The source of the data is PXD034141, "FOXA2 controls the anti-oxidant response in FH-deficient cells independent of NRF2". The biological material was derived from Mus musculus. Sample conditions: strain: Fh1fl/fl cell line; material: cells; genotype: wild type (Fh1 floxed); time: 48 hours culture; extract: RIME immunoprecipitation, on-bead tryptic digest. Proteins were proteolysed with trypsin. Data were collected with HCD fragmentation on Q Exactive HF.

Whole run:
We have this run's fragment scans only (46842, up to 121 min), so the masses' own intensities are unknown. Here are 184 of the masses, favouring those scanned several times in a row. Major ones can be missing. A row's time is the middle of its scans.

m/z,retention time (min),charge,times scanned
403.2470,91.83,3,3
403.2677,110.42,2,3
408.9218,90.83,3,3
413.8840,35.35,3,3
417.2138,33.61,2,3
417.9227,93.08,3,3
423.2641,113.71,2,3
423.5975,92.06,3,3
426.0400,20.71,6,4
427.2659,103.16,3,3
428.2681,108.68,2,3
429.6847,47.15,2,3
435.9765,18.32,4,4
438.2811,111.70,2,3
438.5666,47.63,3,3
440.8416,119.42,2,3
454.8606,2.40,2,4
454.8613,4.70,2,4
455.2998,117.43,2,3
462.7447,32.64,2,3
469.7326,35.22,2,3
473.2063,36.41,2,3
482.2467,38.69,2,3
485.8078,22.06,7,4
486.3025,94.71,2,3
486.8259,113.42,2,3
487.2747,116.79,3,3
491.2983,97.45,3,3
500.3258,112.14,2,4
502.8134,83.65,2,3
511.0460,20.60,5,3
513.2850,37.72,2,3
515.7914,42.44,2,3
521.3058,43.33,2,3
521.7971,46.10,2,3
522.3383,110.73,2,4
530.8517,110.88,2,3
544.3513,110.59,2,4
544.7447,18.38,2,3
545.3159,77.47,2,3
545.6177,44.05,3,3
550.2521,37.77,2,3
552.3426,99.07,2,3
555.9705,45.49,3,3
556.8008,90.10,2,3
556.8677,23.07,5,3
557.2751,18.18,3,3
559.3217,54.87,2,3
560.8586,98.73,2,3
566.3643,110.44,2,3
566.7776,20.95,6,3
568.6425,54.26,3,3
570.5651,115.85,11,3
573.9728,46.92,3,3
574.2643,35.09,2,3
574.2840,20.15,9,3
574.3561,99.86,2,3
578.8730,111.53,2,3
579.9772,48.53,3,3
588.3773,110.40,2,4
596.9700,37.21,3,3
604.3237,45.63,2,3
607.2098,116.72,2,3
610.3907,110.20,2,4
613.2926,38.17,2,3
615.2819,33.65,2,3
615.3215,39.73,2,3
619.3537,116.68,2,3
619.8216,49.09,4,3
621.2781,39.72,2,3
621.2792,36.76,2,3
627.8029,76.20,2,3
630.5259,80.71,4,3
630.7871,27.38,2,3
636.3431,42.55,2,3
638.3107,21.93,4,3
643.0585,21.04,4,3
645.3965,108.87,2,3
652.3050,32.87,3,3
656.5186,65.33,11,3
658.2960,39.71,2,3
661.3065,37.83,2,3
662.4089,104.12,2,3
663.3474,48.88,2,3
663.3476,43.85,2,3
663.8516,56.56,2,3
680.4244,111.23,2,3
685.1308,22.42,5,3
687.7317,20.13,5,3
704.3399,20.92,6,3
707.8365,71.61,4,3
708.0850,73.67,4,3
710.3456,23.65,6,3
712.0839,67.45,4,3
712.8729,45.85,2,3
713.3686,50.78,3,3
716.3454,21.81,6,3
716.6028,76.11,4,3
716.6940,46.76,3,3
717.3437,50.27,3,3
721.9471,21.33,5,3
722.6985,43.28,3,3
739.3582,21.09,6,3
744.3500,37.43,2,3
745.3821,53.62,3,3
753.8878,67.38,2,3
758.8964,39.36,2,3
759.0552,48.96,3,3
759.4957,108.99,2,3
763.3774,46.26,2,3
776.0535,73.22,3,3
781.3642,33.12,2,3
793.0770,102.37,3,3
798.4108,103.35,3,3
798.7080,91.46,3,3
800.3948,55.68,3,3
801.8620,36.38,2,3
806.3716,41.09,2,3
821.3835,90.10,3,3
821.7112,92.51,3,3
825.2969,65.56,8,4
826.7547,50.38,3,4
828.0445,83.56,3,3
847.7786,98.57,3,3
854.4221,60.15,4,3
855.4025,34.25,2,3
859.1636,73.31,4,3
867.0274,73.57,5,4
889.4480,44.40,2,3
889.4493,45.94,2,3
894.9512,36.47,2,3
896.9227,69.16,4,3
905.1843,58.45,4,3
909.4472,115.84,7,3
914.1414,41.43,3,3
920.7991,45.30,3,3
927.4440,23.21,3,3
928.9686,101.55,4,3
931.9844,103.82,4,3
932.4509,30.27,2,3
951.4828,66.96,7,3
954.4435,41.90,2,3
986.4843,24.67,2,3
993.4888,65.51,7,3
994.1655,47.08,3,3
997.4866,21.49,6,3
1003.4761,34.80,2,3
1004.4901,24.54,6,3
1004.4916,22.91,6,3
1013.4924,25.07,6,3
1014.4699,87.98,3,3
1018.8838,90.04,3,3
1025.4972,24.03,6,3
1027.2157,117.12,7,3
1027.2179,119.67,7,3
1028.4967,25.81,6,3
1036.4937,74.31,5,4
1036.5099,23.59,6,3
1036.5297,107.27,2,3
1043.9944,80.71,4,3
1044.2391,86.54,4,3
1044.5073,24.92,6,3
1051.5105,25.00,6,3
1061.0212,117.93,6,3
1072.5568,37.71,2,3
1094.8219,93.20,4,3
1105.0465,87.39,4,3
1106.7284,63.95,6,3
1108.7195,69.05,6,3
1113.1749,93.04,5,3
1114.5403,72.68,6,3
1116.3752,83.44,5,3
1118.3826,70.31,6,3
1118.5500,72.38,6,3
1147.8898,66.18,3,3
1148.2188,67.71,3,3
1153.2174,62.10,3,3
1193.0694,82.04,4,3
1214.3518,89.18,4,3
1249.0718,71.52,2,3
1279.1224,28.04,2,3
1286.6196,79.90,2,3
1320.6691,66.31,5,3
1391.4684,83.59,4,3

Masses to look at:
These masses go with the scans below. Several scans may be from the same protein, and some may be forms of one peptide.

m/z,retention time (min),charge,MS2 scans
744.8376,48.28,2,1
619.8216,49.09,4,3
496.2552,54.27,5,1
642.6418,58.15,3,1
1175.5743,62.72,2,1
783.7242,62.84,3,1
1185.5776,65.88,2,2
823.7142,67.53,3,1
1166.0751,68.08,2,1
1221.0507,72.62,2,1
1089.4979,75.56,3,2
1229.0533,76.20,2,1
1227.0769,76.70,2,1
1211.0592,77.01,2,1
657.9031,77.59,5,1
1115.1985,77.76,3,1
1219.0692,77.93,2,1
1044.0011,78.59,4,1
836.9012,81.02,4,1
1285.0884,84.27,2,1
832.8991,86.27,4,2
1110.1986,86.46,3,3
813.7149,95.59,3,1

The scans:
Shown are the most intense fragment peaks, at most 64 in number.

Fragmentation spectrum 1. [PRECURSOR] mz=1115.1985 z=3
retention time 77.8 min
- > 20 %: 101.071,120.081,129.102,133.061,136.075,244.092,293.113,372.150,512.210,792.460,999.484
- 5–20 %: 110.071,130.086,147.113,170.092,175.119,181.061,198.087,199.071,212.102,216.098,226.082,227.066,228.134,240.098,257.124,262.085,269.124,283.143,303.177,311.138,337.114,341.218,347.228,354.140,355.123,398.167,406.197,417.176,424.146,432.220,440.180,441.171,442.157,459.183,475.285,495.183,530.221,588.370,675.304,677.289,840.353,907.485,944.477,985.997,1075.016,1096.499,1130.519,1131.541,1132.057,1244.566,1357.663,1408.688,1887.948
Ion assignments: 147.113 -> y1 +K; 347.228 -> y3 +SL; 475.285 -> y4 +Q; 588.370 -> y5 +I; 792.460 -> y7 +GF; 907.485 -> y8 +N[Deamidated]; 1887.948 -> y16; 944.477 -> y16++; 1075.016 -> y18++ +NM[Oxidation]; 244.092 -> b2 +DQ; 372.150 -> b3 +Q; 459.183 -> b4 +S; 530.221 -> b5 +A; 677.289 -> b6 +F; 840.353 -> b7 +Y; 129.102 -> y1-H2O; 130.086 -> y1-NH3; 226.082 -> b2-H2O; 227.066 -> b2-NH3; 354.140 -> b3-H2O; 355.123 -> b3-NH3; 441.171 -> b4-H2O; 442.157 -> b4-NH3; 512.210 -> b5-H2O; 216.098 -> a2; 212.102 -> int. PN; 228.134 -> int. LN; 257.124 -> int. QQ; 262.085 -> int. NM[Oxidation]; 283.143 -> int. FY-CO; 293.113 -> int. YE; 311.138 -> int. FY; 341.218 -> int. ILN; 406.197 -> int. YEI; 440.180 -> int. FYE; 101.071 -> immonium Q; 120.081 -> immonium F; 136.075 -> immonium Y
Interpretation: DQQSAFYEILNM[Oxidation]PNLNEEQRN[Deamidated]GFIQSLK [95%]
Protein: Immunoglobulin G-binding protein A (spa, P38507, Staphylococcus aureus), a common contaminant

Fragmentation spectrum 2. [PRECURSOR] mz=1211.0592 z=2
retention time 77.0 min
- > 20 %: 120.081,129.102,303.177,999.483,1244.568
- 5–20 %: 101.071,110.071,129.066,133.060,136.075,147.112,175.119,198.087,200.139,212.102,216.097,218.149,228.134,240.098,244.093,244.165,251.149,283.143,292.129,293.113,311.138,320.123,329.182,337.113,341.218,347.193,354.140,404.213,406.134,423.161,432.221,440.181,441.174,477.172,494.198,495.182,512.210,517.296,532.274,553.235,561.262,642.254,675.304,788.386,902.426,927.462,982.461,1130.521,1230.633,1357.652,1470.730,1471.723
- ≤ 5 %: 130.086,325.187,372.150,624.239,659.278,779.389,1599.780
Ion assignments: 175.119 -> y1 +R; 303.177 -> y2 +Q; 432.221 -> y3 +E; 561.262 -> y4 +E; 675.304 -> y5 +N; 788.386 -> y6 +L; 902.426 -> y7 +N; 999.483 -> y8 +P; 1130.521 -> y9 +M; 1244.568 -> y10 +N; 1357.652 -> y11 +L; 1470.730 -> y12 +I; 1599.780 -> y13 +E; 244.093 -> b2 +DQ; 372.150 -> b3 +Q; 441.174 -> b4 +S[Dehydrated]; 512.210 -> b5 +A; 659.278 -> b6 +F; 982.461 -> y8-NH3; 354.140 -> b3-H2O; 423.161 -> b4-H2O; 494.198 -> b5-H2O; 495.182 -> b5-NH3; 642.254 -> b6-NH3; 216.097 -> a2; 198.087 -> int. QS[Dehydrated]; 200.139 -> int. LN-CO; 212.102 -> int. PN; 228.134 -> int. LN; 283.143 -> int. FY-CO; 293.113 -> int. YE; 311.138 -> int. FY; 325.187 -> int. PNL; 341.218 -> int. ILN; 440.181 -> int. FYE; 101.071 -> immonium Q; 120.081 -> immonium F; 136.075 -> immonium Y; 1471.723 -> y12 iso1
Interpretation: DQQS[Dehydrated]AFYEILNMPNLNEEQR [85%]; anything else [15%]
Protein: Immunoglobulin G-binding protein A (spa, P38507, Staphylococcus aureus), a common contaminant

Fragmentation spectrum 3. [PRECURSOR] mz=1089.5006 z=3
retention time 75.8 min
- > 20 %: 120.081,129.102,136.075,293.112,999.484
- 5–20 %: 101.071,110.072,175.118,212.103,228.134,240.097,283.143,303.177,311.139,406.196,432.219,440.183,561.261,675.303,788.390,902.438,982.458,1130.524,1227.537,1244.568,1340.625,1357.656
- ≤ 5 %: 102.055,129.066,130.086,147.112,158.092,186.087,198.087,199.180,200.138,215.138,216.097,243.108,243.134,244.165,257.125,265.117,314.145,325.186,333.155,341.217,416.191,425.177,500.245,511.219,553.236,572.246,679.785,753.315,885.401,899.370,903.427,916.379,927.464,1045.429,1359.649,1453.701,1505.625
Ion assignments: none made
Interpretation: no reliable match

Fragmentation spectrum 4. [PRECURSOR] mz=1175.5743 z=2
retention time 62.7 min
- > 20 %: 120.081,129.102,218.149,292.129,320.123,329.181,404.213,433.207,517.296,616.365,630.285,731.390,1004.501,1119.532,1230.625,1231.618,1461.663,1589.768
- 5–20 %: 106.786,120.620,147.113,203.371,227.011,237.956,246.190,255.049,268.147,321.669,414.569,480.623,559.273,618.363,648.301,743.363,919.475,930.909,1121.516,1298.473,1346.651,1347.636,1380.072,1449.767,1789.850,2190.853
Ion assignments: 147.113 -> y1 +K; 218.149 -> y2 +A; 404.213 -> y4 +GE; 517.296 -> y5 +L; 616.365 -> y6 +V; 731.390 -> y7 +N[Deamidated]; 919.475 -> y9 +ST; 1231.618 -> y12 +PSQ; 1346.651 -> y13 +D; 1461.663 -> y14 +D; 1589.768 -> y15 +K; 1789.850 -> y17 +SL; 320.123 -> b3 +N[Deamidated]GF; 433.207 -> b4 +I; 648.301 -> b6 +QS; 1004.501 -> b9 +LKD; 1119.532 -> b10 +D; 129.102 -> y1-H2O; 329.181 -> y3-H2O; 559.273 -> y11-NH3++; 630.285 -> b6-H2O; 743.363 -> b7-H2O; 292.129 -> a3; 120.081 -> immonium F
Interpretation: N[Deamidated]GFIQSLKDDPSQSTN[Deamidated]VLGEAK [95%]
Protein: Immunoglobulin G-binding protein A (spa, P38507, Staphylococcus aureus), a common contaminant

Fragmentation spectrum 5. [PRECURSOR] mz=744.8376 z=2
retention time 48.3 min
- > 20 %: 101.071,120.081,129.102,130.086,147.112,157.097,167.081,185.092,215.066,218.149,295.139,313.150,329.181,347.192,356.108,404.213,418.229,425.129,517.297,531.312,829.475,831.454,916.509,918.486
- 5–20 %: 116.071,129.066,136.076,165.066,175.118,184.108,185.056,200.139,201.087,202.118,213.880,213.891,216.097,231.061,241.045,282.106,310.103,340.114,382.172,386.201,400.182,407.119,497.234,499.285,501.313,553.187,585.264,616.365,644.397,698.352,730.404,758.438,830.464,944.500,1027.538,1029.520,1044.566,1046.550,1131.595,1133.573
Against scan 4, the neutral mass is about 861.47 Da lighter. The peaks in common include scan 4's y1, y2, y4, y5 and y6.
Ion assignments: 147.112 -> y1 +K; 218.149 -> y2 +A; 347.192 -> y3 +E; 404.213 -> y4 +G; 517.297 -> y5 +L; 616.365 -> y6 +V; 730.404 -> y7 +N; 831.454 -> y8 +T; 918.486 -> y9 +S; 1046.550 -> y10 +Q; 1133.573 -> y11 +S; 356.108 -> b3 +[Formyl]-DDP; 129.102 -> y1-H2O; 130.086 -> y1-NH3; 200.139 -> y2-H2O; 329.181 -> y3-H2O; 386.201 -> y4-H2O; 499.285 -> y5-H2O; 1029.520 -> y10-NH3; 241.045 -> b2-H2O; 425.129 -> b4-H2O; 553.187 -> b5-H2O; 231.061 -> a2; 295.139 -> int. PSQ-H2O; 313.150 -> int. PSQ; 400.182 -> int. PSQS; 101.071 -> immonium Q
Interpretation: [Formyl]-DDPSQSTNVLGEAK [80%]; anything else [20%]
Protein: Immunoglobulin G-binding protein A (spa, P38507, Staphylococcus aureus), a common contaminant, if the peptide is right

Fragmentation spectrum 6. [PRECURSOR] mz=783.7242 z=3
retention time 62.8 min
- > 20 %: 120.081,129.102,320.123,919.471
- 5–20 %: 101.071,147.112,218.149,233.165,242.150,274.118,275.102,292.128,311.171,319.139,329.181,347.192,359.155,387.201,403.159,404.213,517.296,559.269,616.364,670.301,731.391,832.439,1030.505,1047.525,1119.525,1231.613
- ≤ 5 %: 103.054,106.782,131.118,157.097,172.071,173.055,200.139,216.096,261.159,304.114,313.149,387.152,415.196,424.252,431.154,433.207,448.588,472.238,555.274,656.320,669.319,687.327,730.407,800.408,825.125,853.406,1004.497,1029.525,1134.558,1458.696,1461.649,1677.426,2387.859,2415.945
Compared with scan 4, the neutral mass is about 0.98 Da lighter. Recurring here: scan 4's y1, y2, y4, y5, y6, y7, y9 and y12. Shifted by that mass: that scan's b3 to 319.139.
Ion assignments: 147.112 -> y1 +K; 218.149 -> y2 +A; 347.192 -> y3 +E; 404.213 -> y4 +G; 517.296 -> y5 +L; 616.364 -> y6 +V; 731.391 -> y7 +N[Deamidated]; 832.439 -> y8 +T; 919.471 -> y9 +S; 1047.525 -> y10 +Q; 1134.558 -> y11 +S; 1231.613 -> y12 +P; 172.071 -> b2 +NG; 319.139 -> b3 +F; 129.102 -> y1-H2O; 200.139 -> y2-H2O; 329.181 -> y3-H2O; 1029.525 -> y10-H2O; 1030.505 -> y10-NH3; 559.269 -> y11-NH3++; 415.196 -> b4-NH3; 216.096 -> int. QS; 233.165 -> int. FI-CO; 242.150 -> int. IQ; 261.159 -> int. FI; 304.114 -> int. STN[Deamidated]; 313.149 -> int. PSQ; 359.155 -> int. KDD; 472.238 -> int. LKDD; 101.071 -> immonium Q; 120.081 -> immonium F
Interpretation: NGFIQSLKDDPSQSTN[Deamidated]VLGEAK [98%]
Protein: Immunoglobulin G-binding protein A (spa, P38507, Staphylococcus aureus), a common contaminant

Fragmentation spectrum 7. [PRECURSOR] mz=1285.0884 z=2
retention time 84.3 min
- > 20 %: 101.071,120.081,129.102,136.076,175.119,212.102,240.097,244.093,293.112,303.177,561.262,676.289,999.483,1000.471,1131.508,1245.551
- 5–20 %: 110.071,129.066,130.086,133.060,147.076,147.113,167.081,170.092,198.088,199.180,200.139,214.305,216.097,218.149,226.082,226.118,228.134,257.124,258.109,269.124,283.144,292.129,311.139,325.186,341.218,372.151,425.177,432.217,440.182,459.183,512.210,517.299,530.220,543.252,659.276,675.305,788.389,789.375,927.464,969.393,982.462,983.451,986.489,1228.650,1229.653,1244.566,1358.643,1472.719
Ion assignments: 133.060 -> y1 +N; 675.305 -> y5; 244.093 -> b2 +DQ; 372.151 -> b3 +Q; 459.183 -> b4 +S; 530.220 -> b5 +A; 969.393 -> b8 +FYE; 226.082 -> b2-H2O; 512.210 -> b5-H2O; 659.276 -> b6-H2O; 216.097 -> a2; 101.071 -> immonium Q; 120.081 -> immonium F; 136.076 -> immonium Y
Interpretation: DQQSAFYEILNM[Oxidation]PNLNEEQRN [40%]; DQQSAFYEILNM[Oxidation]NPLNEEQRN [35%]; anything else [25%]
These differ by one swap of neighbours.
Protein: Immunoglobulin G-binding protein A (spa, P38507, Staphylococcus aureus), a common contaminant, if the peptide is right

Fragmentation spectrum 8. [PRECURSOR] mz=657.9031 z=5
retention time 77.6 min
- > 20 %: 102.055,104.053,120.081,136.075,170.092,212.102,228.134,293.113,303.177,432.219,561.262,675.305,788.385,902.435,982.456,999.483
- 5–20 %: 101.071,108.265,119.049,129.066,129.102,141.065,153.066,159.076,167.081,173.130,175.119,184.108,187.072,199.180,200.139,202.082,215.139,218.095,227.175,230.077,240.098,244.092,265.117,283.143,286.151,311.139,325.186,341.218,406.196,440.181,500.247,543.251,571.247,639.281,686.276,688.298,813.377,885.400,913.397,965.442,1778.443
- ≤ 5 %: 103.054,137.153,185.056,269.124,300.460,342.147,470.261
Ion assignments: 175.119 -> y1 +R; 303.177 -> y2 +Q; 432.219 -> y3 +E; 561.262 -> y4 +E; 675.305 -> y5 +N; 788.385 -> y6 +L; 902.435 -> y7 +N; 999.483 -> y8 +P; 500.247 -> y8++; 187.072 -> b2 +AD; 688.298 -> b12++; 286.151 -> y2-NH3; 543.251 -> y4-H2O; 885.400 -> y7-NH3; 982.456 -> y8-NH3; 159.076 -> a2; 184.108 -> int. PN-CO; 199.180 -> int. IL-CO; 200.139 -> int. LN-CO; 202.082 -> int. N[Deamidated]N-CO; 212.102 -> int. PN; 227.175 -> int. IL; 228.134 -> int. LN; 230.077 -> int. N[Deamidated]N; 244.092 -> int. NE; 265.117 -> int. YE-CO; 283.143 -> int. FY-CO; 293.113 -> int. YE; 311.139 -> int. FY; 325.186 -> int. PNL; 341.218 -> int. ILN; 406.196 -> int. YEI; 440.181 -> int. FYE; 470.261 -> int. EILN; 101.071 -> immonium Q; 102.055 -> immonium E; 104.053 -> immonium M; 120.081 -> immonium F; 136.075 -> immonium Y
Interpretation: ADN[Deamidated]NFNKEQQNAFYEILNMPNLNEEQR isolated at M+1 [50%]; ADNN[Deamidated]FNKEQQNAFYEILN[Deamidated]MPNLNEEQR [5%]; ADNNFNKEQQN[Deamidated]AFYEILN[Deamidated]MPNLNEEQR [5%]; ADN[Deamidated]NFNKEQQNAFYEILN[Deamidated]MPNLNEEQR [5%]; anything else [35%]
Protein: Immunoglobulin G-binding protein A (spa, P38507, Staphylococcus aureus), a common contaminant, if the peptide is right

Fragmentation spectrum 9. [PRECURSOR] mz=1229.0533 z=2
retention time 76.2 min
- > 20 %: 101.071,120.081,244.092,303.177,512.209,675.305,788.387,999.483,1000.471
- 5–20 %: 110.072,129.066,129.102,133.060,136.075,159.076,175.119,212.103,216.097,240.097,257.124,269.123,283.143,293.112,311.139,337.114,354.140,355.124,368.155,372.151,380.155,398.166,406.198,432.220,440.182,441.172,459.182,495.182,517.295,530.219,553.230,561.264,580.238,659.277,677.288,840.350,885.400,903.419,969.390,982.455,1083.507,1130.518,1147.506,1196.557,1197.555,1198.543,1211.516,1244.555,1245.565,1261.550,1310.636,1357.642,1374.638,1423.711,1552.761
Ion assignments: 175.119 -> y1 +R; 303.177 -> y2 +Q; 432.220 -> y3 +E; 561.264 -> y4 +E; 675.305 -> y5 +N; 788.387 -> y6 +L; 903.419 -> y7 +N[Deamidated]; 1000.471 -> y8 +P; 1147.506 -> y9 +M[Oxidation]; 1261.550 -> y10 +N; 1374.638 -> y11 +L; 244.092 -> b2 +DQ; 372.151 -> b3 +Q; 459.182 -> b4 +S; 530.219 -> b5 +A; 677.288 -> b6 +F; 840.350 -> b7 +Y; 969.390 -> b8 +E; 885.400 -> y7-H2O; 982.455 -> y8-H2O; 1083.507 -> y9-CH4SO; 1197.555 -> y10-CH4SO; 1310.636 -> y11-CH4SO; 1423.711 -> y12-CH4SO; 1552.761 -> y13-CH4SO; 354.140 -> b3-H2O; 355.124 -> b3-NH3; 441.172 -> b4-H2O; 512.209 -> b5-H2O; 659.277 -> b6-H2O; 216.097 -> a2; 1196.557 -> p-CH4SO++; 159.076 -> int. SA; 257.124 -> int. QQ; 283.143 -> int. FY-CO; 293.112 -> int. YE; 311.139 -> int. FY; 406.198 -> int. YEI; 440.182 -> int. FYE; 101.071 -> immonium Q; 120.081 -> immonium F; 136.075 -> immonium Y
Interpretation: DQQSAFYEILNM[Oxidation]PN[Deamidated]LNEEQR isolated at M+1 [90%]
Protein: Immunoglobulin G-binding protein A (spa, P38507, Staphylococcus aureus), a common contaminant

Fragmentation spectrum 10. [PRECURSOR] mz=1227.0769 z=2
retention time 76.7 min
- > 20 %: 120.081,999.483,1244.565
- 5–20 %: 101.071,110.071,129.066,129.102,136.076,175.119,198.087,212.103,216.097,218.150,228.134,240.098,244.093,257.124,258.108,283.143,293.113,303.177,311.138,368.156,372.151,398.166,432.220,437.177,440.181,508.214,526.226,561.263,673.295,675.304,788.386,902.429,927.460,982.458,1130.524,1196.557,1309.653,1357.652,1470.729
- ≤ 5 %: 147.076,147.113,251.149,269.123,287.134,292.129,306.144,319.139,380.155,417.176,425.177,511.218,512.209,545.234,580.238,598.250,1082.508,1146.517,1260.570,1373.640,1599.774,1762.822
Ion assignments: none made
Interpretation: unidentified

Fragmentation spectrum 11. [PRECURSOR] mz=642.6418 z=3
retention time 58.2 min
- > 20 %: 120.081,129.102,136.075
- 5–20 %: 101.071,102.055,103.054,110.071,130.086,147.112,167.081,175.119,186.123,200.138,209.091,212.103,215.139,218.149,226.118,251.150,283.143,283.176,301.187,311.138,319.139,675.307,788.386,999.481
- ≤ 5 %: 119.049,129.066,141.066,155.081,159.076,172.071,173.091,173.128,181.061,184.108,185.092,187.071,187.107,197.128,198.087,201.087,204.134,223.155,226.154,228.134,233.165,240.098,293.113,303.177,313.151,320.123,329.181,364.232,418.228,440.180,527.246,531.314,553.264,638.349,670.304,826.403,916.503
Relative to scan 2, the neutral mass is about 495.20 Da lighter. Recurring here: that scan's y1, y2, y5, y6 and y8.
Ion assignments: 175.119 -> y1 +R; 303.177 -> y2 +Q; 675.307 -> y5 +NEE; 788.386 -> y6 +L; 999.481 -> y8 +PN; 311.138 -> b2 +FY; 440.180 -> b3 +E; 553.264 -> b4 +I; 283.143 -> a2; 101.071 -> immonium Q; 102.055 -> immonium E; 120.081 -> immonium F; 136.075 -> immonium Y
Interpretation: FYEILNM[Oxidation]PNLNEEQR [80%]; anything else [20%]
Protein: Immunoglobulin G-binding protein A (spa, P38507, Staphylococcus aureus), a common contaminant, if the peptide is right

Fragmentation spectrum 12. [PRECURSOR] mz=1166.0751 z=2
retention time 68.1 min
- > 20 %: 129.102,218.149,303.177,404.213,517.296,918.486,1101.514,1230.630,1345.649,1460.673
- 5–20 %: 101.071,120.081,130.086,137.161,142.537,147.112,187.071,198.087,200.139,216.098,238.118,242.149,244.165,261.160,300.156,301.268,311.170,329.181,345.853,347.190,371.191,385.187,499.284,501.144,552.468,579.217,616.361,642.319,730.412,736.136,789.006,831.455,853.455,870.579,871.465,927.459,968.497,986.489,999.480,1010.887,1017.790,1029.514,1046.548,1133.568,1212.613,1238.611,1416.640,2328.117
Ion assignments: 147.112 -> y1 +K; 218.149 -> y2 +A; 347.190 -> y3 +E; 404.213 -> y4 +G; 517.296 -> y5 +L; 616.361 -> y6 +V; 730.412 -> y7 +N; 831.455 -> y8 +T; 918.486 -> y9 +S; 1046.548 -> y10 +Q; 1133.568 -> y11 +S; 1230.630 -> y12 +P; 1345.649 -> y13 +D; 1460.673 -> y14 +D; 871.465 -> b8; 986.489 -> b9 +D; 1101.514 -> b10 +D; 129.102 -> y1-H2O; 130.086 -> y1-NH3; 200.139 -> y2-H2O; 329.181 -> y3-H2O; 499.284 -> y5-H2O; 1029.514 -> y10-NH3; 1212.613 -> y12-H2O; 853.455 -> b8-H2O; 187.071 -> int. GE; 198.087 -> int. QS-H2O; 216.098 -> int. QS; 242.149 -> int. IQ; 261.160 -> int. FI; 300.156 -> int. LGE; 371.191 -> int. LGEA; 101.071 -> immonium Q; 120.081 -> immonium F
Interpretation: N[Ammonia-loss]GFIQSLKDDPSQSTNVLGEAK [40%]; NGFIQ[Ammonia-loss]SLKDDPSQSTNVLGEAK [30%]; anything else [30%]
The fragments leave the site open.
Protein: Immunoglobulin G-binding protein A (spa, P38507, Staphylococcus aureus), a common contaminant, if the peptide is right

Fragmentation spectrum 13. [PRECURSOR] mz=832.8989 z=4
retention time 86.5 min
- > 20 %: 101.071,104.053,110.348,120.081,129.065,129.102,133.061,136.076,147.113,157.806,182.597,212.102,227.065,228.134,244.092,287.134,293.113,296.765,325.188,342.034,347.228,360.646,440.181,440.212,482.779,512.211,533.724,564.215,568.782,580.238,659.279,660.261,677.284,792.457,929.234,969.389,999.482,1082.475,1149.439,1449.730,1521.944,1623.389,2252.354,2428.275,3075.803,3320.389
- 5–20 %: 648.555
Ion assignments: 147.113 -> y1 +K; 347.228 -> y3 +SL; 792.457 -> y7; 1449.730 -> y12; 244.092 -> b2 +DQ; 677.284 -> b6; 969.389 -> b8 +YE; 1082.475 -> b9 +I; 129.102 -> y1-H2O; 227.065 -> b2-NH3; 512.211 -> b5-H2O; 659.279 -> b6-H2O; 660.261 -> b6-NH3; 212.102 -> int. PN; 228.134 -> int. LN; 287.134 -> int. QSA; 293.113 -> int. YE; 325.188 -> int. PNL; 440.181 -> int. FYE; 440.212 -> int. PNLN[Deamidated]; 101.071 -> immonium Q; 104.053 -> immonium M; 120.081 -> immonium F; 136.076 -> immonium Y
Interpretation: DQQSAFYEILNMPNLN[Deamidated]EEQRN[Deamidated]GFIQSLK [30%]; DQQSAFYEILN[Deamidated]MPNLNEEQRN[Deamidated]GFIQSLK [20%]; DQQSAFYEILNMPN[Deamidated]LNEEQRN[Deamidated]GFIQSLK [20%]; anything else [30%]
The fragments leave the site open.
Protein: Immunoglobulin G-binding protein A (spa, P38507, Staphylococcus aureus), a common contaminant, if the peptide is right

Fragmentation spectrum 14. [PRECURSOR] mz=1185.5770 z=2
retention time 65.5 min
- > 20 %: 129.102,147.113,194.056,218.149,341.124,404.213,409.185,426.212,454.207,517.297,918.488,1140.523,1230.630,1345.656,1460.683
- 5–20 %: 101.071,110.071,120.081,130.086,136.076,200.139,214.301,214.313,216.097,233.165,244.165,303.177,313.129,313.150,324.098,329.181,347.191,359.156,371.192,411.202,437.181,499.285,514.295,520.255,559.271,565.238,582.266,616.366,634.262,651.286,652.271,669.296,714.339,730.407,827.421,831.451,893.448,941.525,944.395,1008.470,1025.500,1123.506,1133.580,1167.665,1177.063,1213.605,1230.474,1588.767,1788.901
Ion assignments: none made
Interpretation: unknown

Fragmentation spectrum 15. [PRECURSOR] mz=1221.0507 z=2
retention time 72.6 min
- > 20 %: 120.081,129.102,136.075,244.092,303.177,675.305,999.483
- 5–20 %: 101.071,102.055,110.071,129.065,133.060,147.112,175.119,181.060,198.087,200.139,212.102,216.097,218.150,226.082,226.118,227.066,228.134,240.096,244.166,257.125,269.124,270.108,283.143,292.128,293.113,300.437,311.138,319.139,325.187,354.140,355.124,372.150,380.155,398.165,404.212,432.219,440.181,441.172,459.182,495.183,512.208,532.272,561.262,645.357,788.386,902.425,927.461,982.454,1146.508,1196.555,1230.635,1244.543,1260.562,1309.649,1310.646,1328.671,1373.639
Ion assignments: 175.119 -> y1 +R; 303.177 -> y2 +Q; 432.219 -> y3 +E; 561.262 -> y4 +E; 675.305 -> y5 +N; 788.386 -> y6 +L; 902.425 -> y7 +N; 999.483 -> y8 +P; 244.092 -> b2 +DQ; 372.150 -> b3 +Q; 459.182 -> b4 +S; 982.454 -> y8-NH3; 226.082 -> b2-H2O; 227.066 -> b2-NH3; 354.140 -> b3-H2O; 355.124 -> b3-NH3; 441.172 -> b4-H2O; 512.208 -> b5-H2O; 216.097 -> a2; 200.139 -> int. NL-CO; 212.102 -> int. PN; 228.134 -> int. NL; 257.125 -> int. QQ; 283.143 -> int. FY-CO; 293.113 -> int. YE; 311.138 -> int. FY; 325.187 -> int. PNL; 440.181 -> int. FYE; 101.071 -> immonium Q; 102.055 -> immonium E; 120.081 -> immonium F; 136.075 -> immonium Y
Interpretation: DQQSAFYEILN[Deamidated]MPNLNEEQR isolated at M+1 [85%]; anything else [15%]
Protein: Immunoglobulin G-binding protein A (spa, P38507, Staphylococcus aureus), a common contaminant

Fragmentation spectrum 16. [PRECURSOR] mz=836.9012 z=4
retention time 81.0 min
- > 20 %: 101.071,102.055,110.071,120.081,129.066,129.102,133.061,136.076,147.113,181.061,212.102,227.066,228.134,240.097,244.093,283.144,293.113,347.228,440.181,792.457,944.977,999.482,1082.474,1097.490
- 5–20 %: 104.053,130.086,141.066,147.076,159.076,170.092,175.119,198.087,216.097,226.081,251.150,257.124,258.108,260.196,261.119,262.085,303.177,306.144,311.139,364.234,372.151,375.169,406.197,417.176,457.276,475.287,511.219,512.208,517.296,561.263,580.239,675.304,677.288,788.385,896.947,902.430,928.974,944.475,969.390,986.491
Ion assignments: 147.113 -> y1 +K; 260.196 -> y2 +L; 347.228 -> y3 +S; 475.287 -> y4 +Q; 792.457 -> y7 +GFI; 944.475 -> y16++; 244.093 -> b2 +DQ; 372.151 -> b3 +Q; 677.288 -> b6 +SAF; 969.390 -> b8 +YE; 1082.474 -> b9 +I; 129.102 -> y1-H2O; 130.086 -> y1-NH3; 457.276 -> y4-H2O; 226.081 -> b2-H2O; 227.066 -> b2-NH3; 512.208 -> b5-H2O; 216.097 -> a2; 306.144 -> int. SAF; 375.169 -> int. LNM[Oxidation]; 406.197 -> int. YEI; 440.181 -> int. FYE; 511.219 -> int. AFYE; 101.071 -> immonium Q; 102.055 -> immonium E; 104.053 -> immonium M; 120.081 -> immonium F; 136.076 -> immonium Y; 944.977 -> y16++ iso1
Interpretation: DQQSAFYEILNM[Oxidation]PNLNEEQRN[Deamidated]GFIQSLK isolated at M+1 [45%]; DQQSAFYEILNM[Oxidation]PN[Deamidated]LNEEQRN[Deamidated]GFIQSLK [15%]; DQQSAFYEILNM[Oxidation]PNLN[Deamidated]EEQRN[Deamidated]GFIQSLK [10%]; DQQSAFYEILNM[Oxidation]PNLNEEQ[Deamidated]RN[Deamidated]GFIQSLK [5%]; anything else [25%]
Protein: Immunoglobulin G-binding protein A (spa, P38507, Staphylococcus aureus), a common contaminant, if the peptide is right

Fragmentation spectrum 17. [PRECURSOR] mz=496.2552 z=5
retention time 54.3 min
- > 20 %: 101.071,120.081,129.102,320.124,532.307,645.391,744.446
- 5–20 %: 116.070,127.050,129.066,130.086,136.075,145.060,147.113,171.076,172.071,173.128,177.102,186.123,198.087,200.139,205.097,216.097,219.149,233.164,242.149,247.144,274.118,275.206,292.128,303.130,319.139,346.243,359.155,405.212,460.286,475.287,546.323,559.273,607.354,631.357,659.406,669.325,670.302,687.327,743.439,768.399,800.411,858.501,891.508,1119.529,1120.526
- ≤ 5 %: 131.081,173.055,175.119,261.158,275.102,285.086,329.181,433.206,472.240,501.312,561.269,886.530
Compared with scan 4, the neutral mass is about 127.11 Da heavier. The peaks in common include scan 4's b3, b4, b10 and y1. Shifted by that mass: scan 4's y7 to 858.501 (y8 here).
Ion assignments: 147.113 -> y1 +K; 275.206 -> y2 +K; 346.243 -> y3 +A; 475.287 -> y4 +E; 532.307 -> y5 +G; 645.391 -> y6 +L; 858.501 -> y8 +NV; 173.055 -> b2 +N[Deamidated]G; 320.124 -> b3 +F; 433.206 -> b4 +I; 561.269 -> b5 +Q; 1119.529 -> b10; 129.102 -> y1-H2O; 130.086 -> y1-NH3; 145.060 -> a2; 292.128 -> a3; 405.212 -> a4; 303.130 -> int. SQS; 329.181 -> int. IQS; 359.155 -> int. KDD; 472.240 -> int. LKDD; 101.071 -> immonium Q; 120.081 -> immonium F; 1120.526 -> b10 iso1
Interpretation: N[Deamidated]GFIQSLKDDPSQSTNVLGEAKK [90%]
Protein: Immunoglobulin G-binding protein A (spa, P38507, Staphylococcus aureus), a common contaminant

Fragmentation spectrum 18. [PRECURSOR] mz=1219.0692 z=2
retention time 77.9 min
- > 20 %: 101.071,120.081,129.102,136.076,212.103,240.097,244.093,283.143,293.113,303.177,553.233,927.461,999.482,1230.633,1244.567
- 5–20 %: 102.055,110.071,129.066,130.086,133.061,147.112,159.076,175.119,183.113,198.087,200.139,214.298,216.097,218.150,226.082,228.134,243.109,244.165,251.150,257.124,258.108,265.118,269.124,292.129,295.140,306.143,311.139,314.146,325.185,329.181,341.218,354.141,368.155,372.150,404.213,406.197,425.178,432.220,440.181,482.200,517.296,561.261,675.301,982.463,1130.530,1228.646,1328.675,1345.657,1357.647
Ion assignments: 175.119 -> y1 +R; 303.177 -> y2 +Q; 432.220 -> y3 +E; 561.261 -> y4 +E; 675.301 -> y5 +N; 999.482 -> y8 +PNL; 244.093 -> b2 +DQ; 372.150 -> b3 +Q; 982.463 -> y8-NH3; 226.082 -> b2-H2O; 354.141 -> b3-H2O; 216.097 -> a2; 269.124 -> int. QS[Dehydrated]A; 325.185 -> int. PNL; 341.218 -> int. ILN; 406.197 -> int. YEI; 440.181 -> int. FYE; 101.071 -> immonium Q; 102.055 -> immonium E; 120.081 -> immonium F; 136.076 -> immonium Y
Interpretation: DQQS[Dehydrated]AFYEILNM[Oxidation]PNLNEEQR [25%]; DQQSAFYE[Dehydrated]ILNM[Oxidation]PNLNEEQR [10%]; anything else [65%]
The fragments leave the site open.
Protein: Immunoglobulin G-binding protein A (spa, P38507, Staphylococcus aureus), a common contaminant, if the peptide is right

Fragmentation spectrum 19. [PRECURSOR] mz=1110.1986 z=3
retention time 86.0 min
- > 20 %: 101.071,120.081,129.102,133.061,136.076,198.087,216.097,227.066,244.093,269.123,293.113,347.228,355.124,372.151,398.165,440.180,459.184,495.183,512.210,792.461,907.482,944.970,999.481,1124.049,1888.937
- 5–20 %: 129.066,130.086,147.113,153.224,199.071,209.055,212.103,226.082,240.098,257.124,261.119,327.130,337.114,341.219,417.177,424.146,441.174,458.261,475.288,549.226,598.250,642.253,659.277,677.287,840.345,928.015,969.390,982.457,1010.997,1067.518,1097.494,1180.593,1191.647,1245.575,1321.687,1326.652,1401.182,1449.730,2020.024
Relative to scan 1, the neutral mass is about 15.00 Da lighter. The peaks in common include scan 1's b4, b6, b7, y1, y3, y4, y7 and y8. Shifted by that mass, divided by the ion's charge: scan 1's y18++ to 1067.518.
Ion assignments: 147.113 -> y1 +K; 347.228 -> y3 +SL; 475.288 -> y4 +Q; 792.461 -> y7 +GFI; 907.482 -> y8 +N[Deamidated]; 1191.647 -> y10 +QR; 1449.730 -> y12 +EE; 1888.937 -> y16; 944.970 -> y16++; 1067.518 -> y18++ +NM; 1124.049 -> y19++ +L; 1180.593 -> y20++ +I; 1326.652 -> y22++ +YE; 244.093 -> b2 +DQ; 372.151 -> b3 +Q; 459.184 -> b4 +S; 677.287 -> b6 +AF; 840.345 -> b7 +Y; 969.390 -> b8 +E; 129.102 -> y1-H2O; 130.086 -> y1-NH3; 458.261 -> y4-NH3; 226.082 -> b2-H2O; 227.066 -> b2-NH3; 355.124 -> b3-NH3; 441.174 -> b4-H2O; 512.210 -> b5-H2O; 659.277 -> b6-H2O; 216.097 -> a2; 212.103 -> int. PN; 257.124 -> int. QQ; 293.113 -> int. YE; 341.219 -> int. ILN; 440.180 -> int. FYE; 101.071 -> immonium Q; 120.081 -> immonium F; 136.076 -> immonium Y
Interpretation: DQQSAFYEILNMPNLN[Deamidated]EEQRN[Deamidated]GFIQSLK [55%]; DQQSAFYEILNMPN[Deamidated]LNEEQRN[Deamidated]GFIQSLK [40%]
The fragments leave the site open.
Protein: Immunoglobulin G-binding protein A (spa, P38507, Staphylococcus aureus), a common contaminant

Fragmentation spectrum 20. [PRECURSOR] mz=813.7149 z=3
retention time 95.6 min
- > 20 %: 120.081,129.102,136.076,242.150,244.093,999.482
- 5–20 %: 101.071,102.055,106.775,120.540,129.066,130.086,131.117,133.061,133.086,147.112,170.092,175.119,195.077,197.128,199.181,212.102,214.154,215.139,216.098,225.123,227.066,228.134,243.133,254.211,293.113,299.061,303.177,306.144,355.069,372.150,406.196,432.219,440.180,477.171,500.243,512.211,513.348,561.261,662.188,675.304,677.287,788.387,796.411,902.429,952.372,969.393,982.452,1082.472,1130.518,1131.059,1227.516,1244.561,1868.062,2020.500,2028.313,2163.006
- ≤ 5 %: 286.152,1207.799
Against scan 2, the neutral mass is about 18.02 Da heavier. Recurring here: that scan's y3, y4, y5, y6, y7, y8, y9 and y10. Shifted by that mass: that scan's b6 to 677.287.
Ion assignments: 175.119 -> y1 +R; 303.177 -> y2 +Q; 432.219 -> y3 +E; 561.261 -> y4 +E; 675.304 -> y5 +N; 788.387 -> y6 +L; 902.429 -> y7 +N; 999.482 -> y8 +P; 500.243 -> y8++; 1130.518 -> y9 +M; 1244.561 -> y10 +N; 244.093 -> b2 +DQ; 372.150 -> b3 +Q; 677.287 -> b6 +SAF; 969.393 -> b8 +YE; 1082.472 -> b9 +I; 286.152 -> y2-NH3; 982.452 -> y8-NH3; 227.066 -> b2-NH3; 512.211 -> b5-H2O; 952.372 -> b8-NH3; 216.098 -> a2; 212.102 -> int. PN; 215.139 -> int. EI-CO; 225.123 -> int. EI-H2O; 228.134 -> int. LN; 243.133 -> int. EI; 293.113 -> int. YE; 306.144 -> int. SAF; 406.196 -> int. YEI; 440.180 -> int. FYE; 101.071 -> immonium Q; 102.055 -> immonium E; 120.081 -> immonium F; 136.076 -> immonium Y
Interpretation: DQQSAFYEILNMPNLNEEQR [99%]
Protein: Immunoglobulin G-binding protein A (spa, P38507, Staphylococcus aureus), a common contaminant

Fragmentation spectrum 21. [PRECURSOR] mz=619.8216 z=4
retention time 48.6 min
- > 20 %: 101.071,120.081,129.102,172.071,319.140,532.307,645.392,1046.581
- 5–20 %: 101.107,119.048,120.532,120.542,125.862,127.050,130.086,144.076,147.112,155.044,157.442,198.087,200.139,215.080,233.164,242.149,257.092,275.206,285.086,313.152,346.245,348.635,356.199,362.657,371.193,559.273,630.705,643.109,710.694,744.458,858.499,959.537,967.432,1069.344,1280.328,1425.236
Against scan 17, this peptide measures about 0.98 Da lighter. The peaks in common include scan 17's y1, y2, y3, y5, y6 and y8. Shifted by that mass: that scan's b2 to 172.071, b3 to 319.140.
Ion assignments: 147.112 -> y1 +K; 275.206 -> y2 +K; 346.245 -> y3 +A; 532.307 -> y5 +GE; 645.392 -> y6 +L; 744.458 -> y7 +V; 858.499 -> y8 +N; 1046.581 -> y10 +ST; 172.071 -> b2 +NG; 319.140 -> b3 +F; 129.102 -> y1-H2O; 130.086 -> y1-NH3; 155.044 -> b2-NH3; 144.076 -> a2; 200.139 -> int. AK; 242.149 -> int. IQ; 313.152 -> int. PSQ; 371.193 -> int. LGEA; 101.071 -> immonium Q; 101.107 -> immonium K; 120.081 -> immonium F
Interpretation: NGFIQSLKDDPSQSTNVLGEAKK [99%]
Protein: Immunoglobulin G-binding protein A (spa, P38507, Staphylococcus aureus), a common contaminant

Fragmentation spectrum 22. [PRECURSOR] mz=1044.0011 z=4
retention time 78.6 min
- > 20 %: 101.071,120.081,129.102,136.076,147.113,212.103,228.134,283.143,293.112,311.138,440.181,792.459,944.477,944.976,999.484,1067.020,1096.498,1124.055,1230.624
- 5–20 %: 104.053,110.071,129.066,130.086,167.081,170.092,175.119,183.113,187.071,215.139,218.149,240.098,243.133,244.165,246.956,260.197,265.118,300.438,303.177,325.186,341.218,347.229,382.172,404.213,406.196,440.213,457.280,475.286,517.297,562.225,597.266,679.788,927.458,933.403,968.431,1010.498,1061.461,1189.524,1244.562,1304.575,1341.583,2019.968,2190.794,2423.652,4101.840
Ion assignments: 147.113 -> y1 +K; 260.197 -> y2 +L; 347.229 -> y3 +S; 475.286 -> y4 +Q; 792.459 -> y7 +GFI; 944.976 -> y16++; 2019.968 -> y17 +M; 1010.498 -> y17++; 1124.055 -> y19++ +LN; 187.071 -> b2 +AD; 562.225 -> b5 +NNF; 933.403 -> b8 +NKE; 1061.461 -> b9 +Q; 1189.524 -> b10 +Q; 129.102 -> y1-H2O; 130.086 -> y1-NH3; 457.280 -> y4-H2O; 341.218 -> int. ILN; 382.172 -> int. AFY; 406.196 -> int. YEI; 440.181 -> int. FYE; 440.213 -> int. PN[Deamidated]LN; 101.071 -> immonium Q; 104.053 -> immonium M; 120.081 -> immonium F; 136.076 -> immonium Y
Interpretation: ADNNFNKEQQNAFYEILNMPN[Deamidated]LNEEQRN[Deamidated]GFIQSLK [35%]; ADNNFNKEQQNAFYEILNMPNLN[Deamidated]EEQRN[Deamidated]GFIQSLK [25%]; ADNNFNKEQQNAFYEILNMPNLNEEQ[Deamidated]RN[Deamidated]GFIQSLK [15%]; ADNNFNKEQQNAFYEILNMPNLNEEQRN[Deamidated]GFIQSLK isolated at M+1 [5%]; anything else [20%]
Protein: Immunoglobulin G-binding protein A (spa, P38507, Staphylococcus aureus), a common contaminant, if the peptide is right

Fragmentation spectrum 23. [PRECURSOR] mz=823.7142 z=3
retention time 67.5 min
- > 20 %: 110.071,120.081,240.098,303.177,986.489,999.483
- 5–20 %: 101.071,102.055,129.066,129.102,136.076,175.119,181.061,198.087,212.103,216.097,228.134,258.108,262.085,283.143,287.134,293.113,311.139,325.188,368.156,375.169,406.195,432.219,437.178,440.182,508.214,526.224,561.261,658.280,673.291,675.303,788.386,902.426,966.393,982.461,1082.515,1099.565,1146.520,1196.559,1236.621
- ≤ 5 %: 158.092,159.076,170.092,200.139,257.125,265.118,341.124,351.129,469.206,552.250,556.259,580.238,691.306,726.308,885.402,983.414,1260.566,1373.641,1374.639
Ion assignments: none made
Interpretation: no peptide assigned

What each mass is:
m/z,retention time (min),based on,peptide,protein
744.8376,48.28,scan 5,[Formyl]-DDPSQSTNVLGEAK (uncertain),"spa of Staphylococcus aureus, a contaminant, if the peptide is right"
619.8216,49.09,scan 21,NGFIQSLKDDPSQSTNVLGEAKK,"spa of Staphylococcus aureus, a contaminant"
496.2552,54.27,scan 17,N[Deamidated]GFIQSLKDDPSQSTNVLGEAKK,"spa of Staphylococcus aureus, a contaminant"
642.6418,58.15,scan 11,FYEILNM[Oxidation]PNLNEEQR (uncertain),"spa of Staphylococcus aureus, a contaminant, if the peptide is right"
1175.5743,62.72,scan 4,N[Deamidated]GFIQSLKDDPSQSTN[Deamidated]VLGEAK,"spa of Staphylococcus aureus, a contaminant"
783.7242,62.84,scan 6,NGFIQSLKDDPSQSTN[Deamidated]VLGEAK,"spa of Staphylococcus aureus, a contaminant"
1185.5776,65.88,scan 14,no label,-
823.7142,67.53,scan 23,no label,-
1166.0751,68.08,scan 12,N[Ammonia-loss]GFIQSLKDDPSQSTNVLGEAK (only a guess),"spa of Staphylococcus aureus, a contaminant, if the peptide is right"
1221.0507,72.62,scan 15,DQQSAFYEILN[Deamidated]MPNLNEEQR isolated at M+1,"spa of Staphylococcus aureus, a contaminant"
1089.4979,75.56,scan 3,no label,-
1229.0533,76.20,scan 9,DQQSAFYEILNM[Oxidation]PN[Deamidated]LNEEQR isolated at M+1,"spa of Staphylococcus aureus, a contaminant"
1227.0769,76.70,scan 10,no label,-
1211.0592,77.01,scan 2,DQQS[Dehydrated]AFYEILNMPNLNEEQR,"spa of Staphylococcus aureus, a contaminant"
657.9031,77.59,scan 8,ADN[Deamidated]NFNKEQQNAFYEILNMPNLNEEQR isolated at M+1 (only a guess),"spa of Staphylococcus aureus, a contaminant, if the peptide is right"
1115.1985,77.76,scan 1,DQQSAFYEILNM[Oxidation]PNLNEEQRN[Deamidated]GFIQSLK,"spa of Staphylococcus aureus, a contaminant"
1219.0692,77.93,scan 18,DQQS[Dehydrated]AFYEILNM[Oxidation]PNLNEEQR (only a guess),"spa of Staphylococcus aureus, a contaminant, if the peptide is right"
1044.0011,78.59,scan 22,ADNNFNKEQQNAFYEILNMPN[Deamidated]LNEEQRN[Deamidated]GFIQSLK (only a guess),"spa of Staphylococcus aureus, a contaminant, if the peptide is right"
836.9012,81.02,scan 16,DQQSAFYEILNM[Oxidation]PNLNEEQRN[Deamidated]GFIQSLK isolated at M+1 (only a guess),"spa of Staphylococcus aureus, a contaminant, if the peptide is right"
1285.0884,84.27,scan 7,DQQSAFYEILNM[Oxidation]PNLNEEQRN (only a guess),"spa of Staphylococcus aureus, a contaminant, if the peptide is right"
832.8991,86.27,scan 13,DQQSAFYEILNMPNLN[Deamidated]EEQRN[Deamidated]GFIQSLK (only a guess),"spa of Staphylococcus aureus, a contaminant, if the peptide is right"
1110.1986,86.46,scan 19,DQQSAFYEILNMPNLN[Deamidated]EEQRN[Deamidated]GFIQSLK (site uncertain),"spa of Staphylococcus aureus, a contaminant"
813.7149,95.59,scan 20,DQQSAFYEILNMPNLNEEQR,"spa of Staphylococcus aureus, a contaminant"

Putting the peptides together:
- Scans 1, 2, 4, 6, 9, 15, 17, 19, 20 and 21: 4 peptides of Immunoglobulin G-binding protein A (spa, P38507, Staphylococcus aureus), a common contaminant. These scans cover residues 103-145 of its 508 residues. Scans 5, 7, 8, 11, 12, 13, 16, 18 and 22 may belong here too.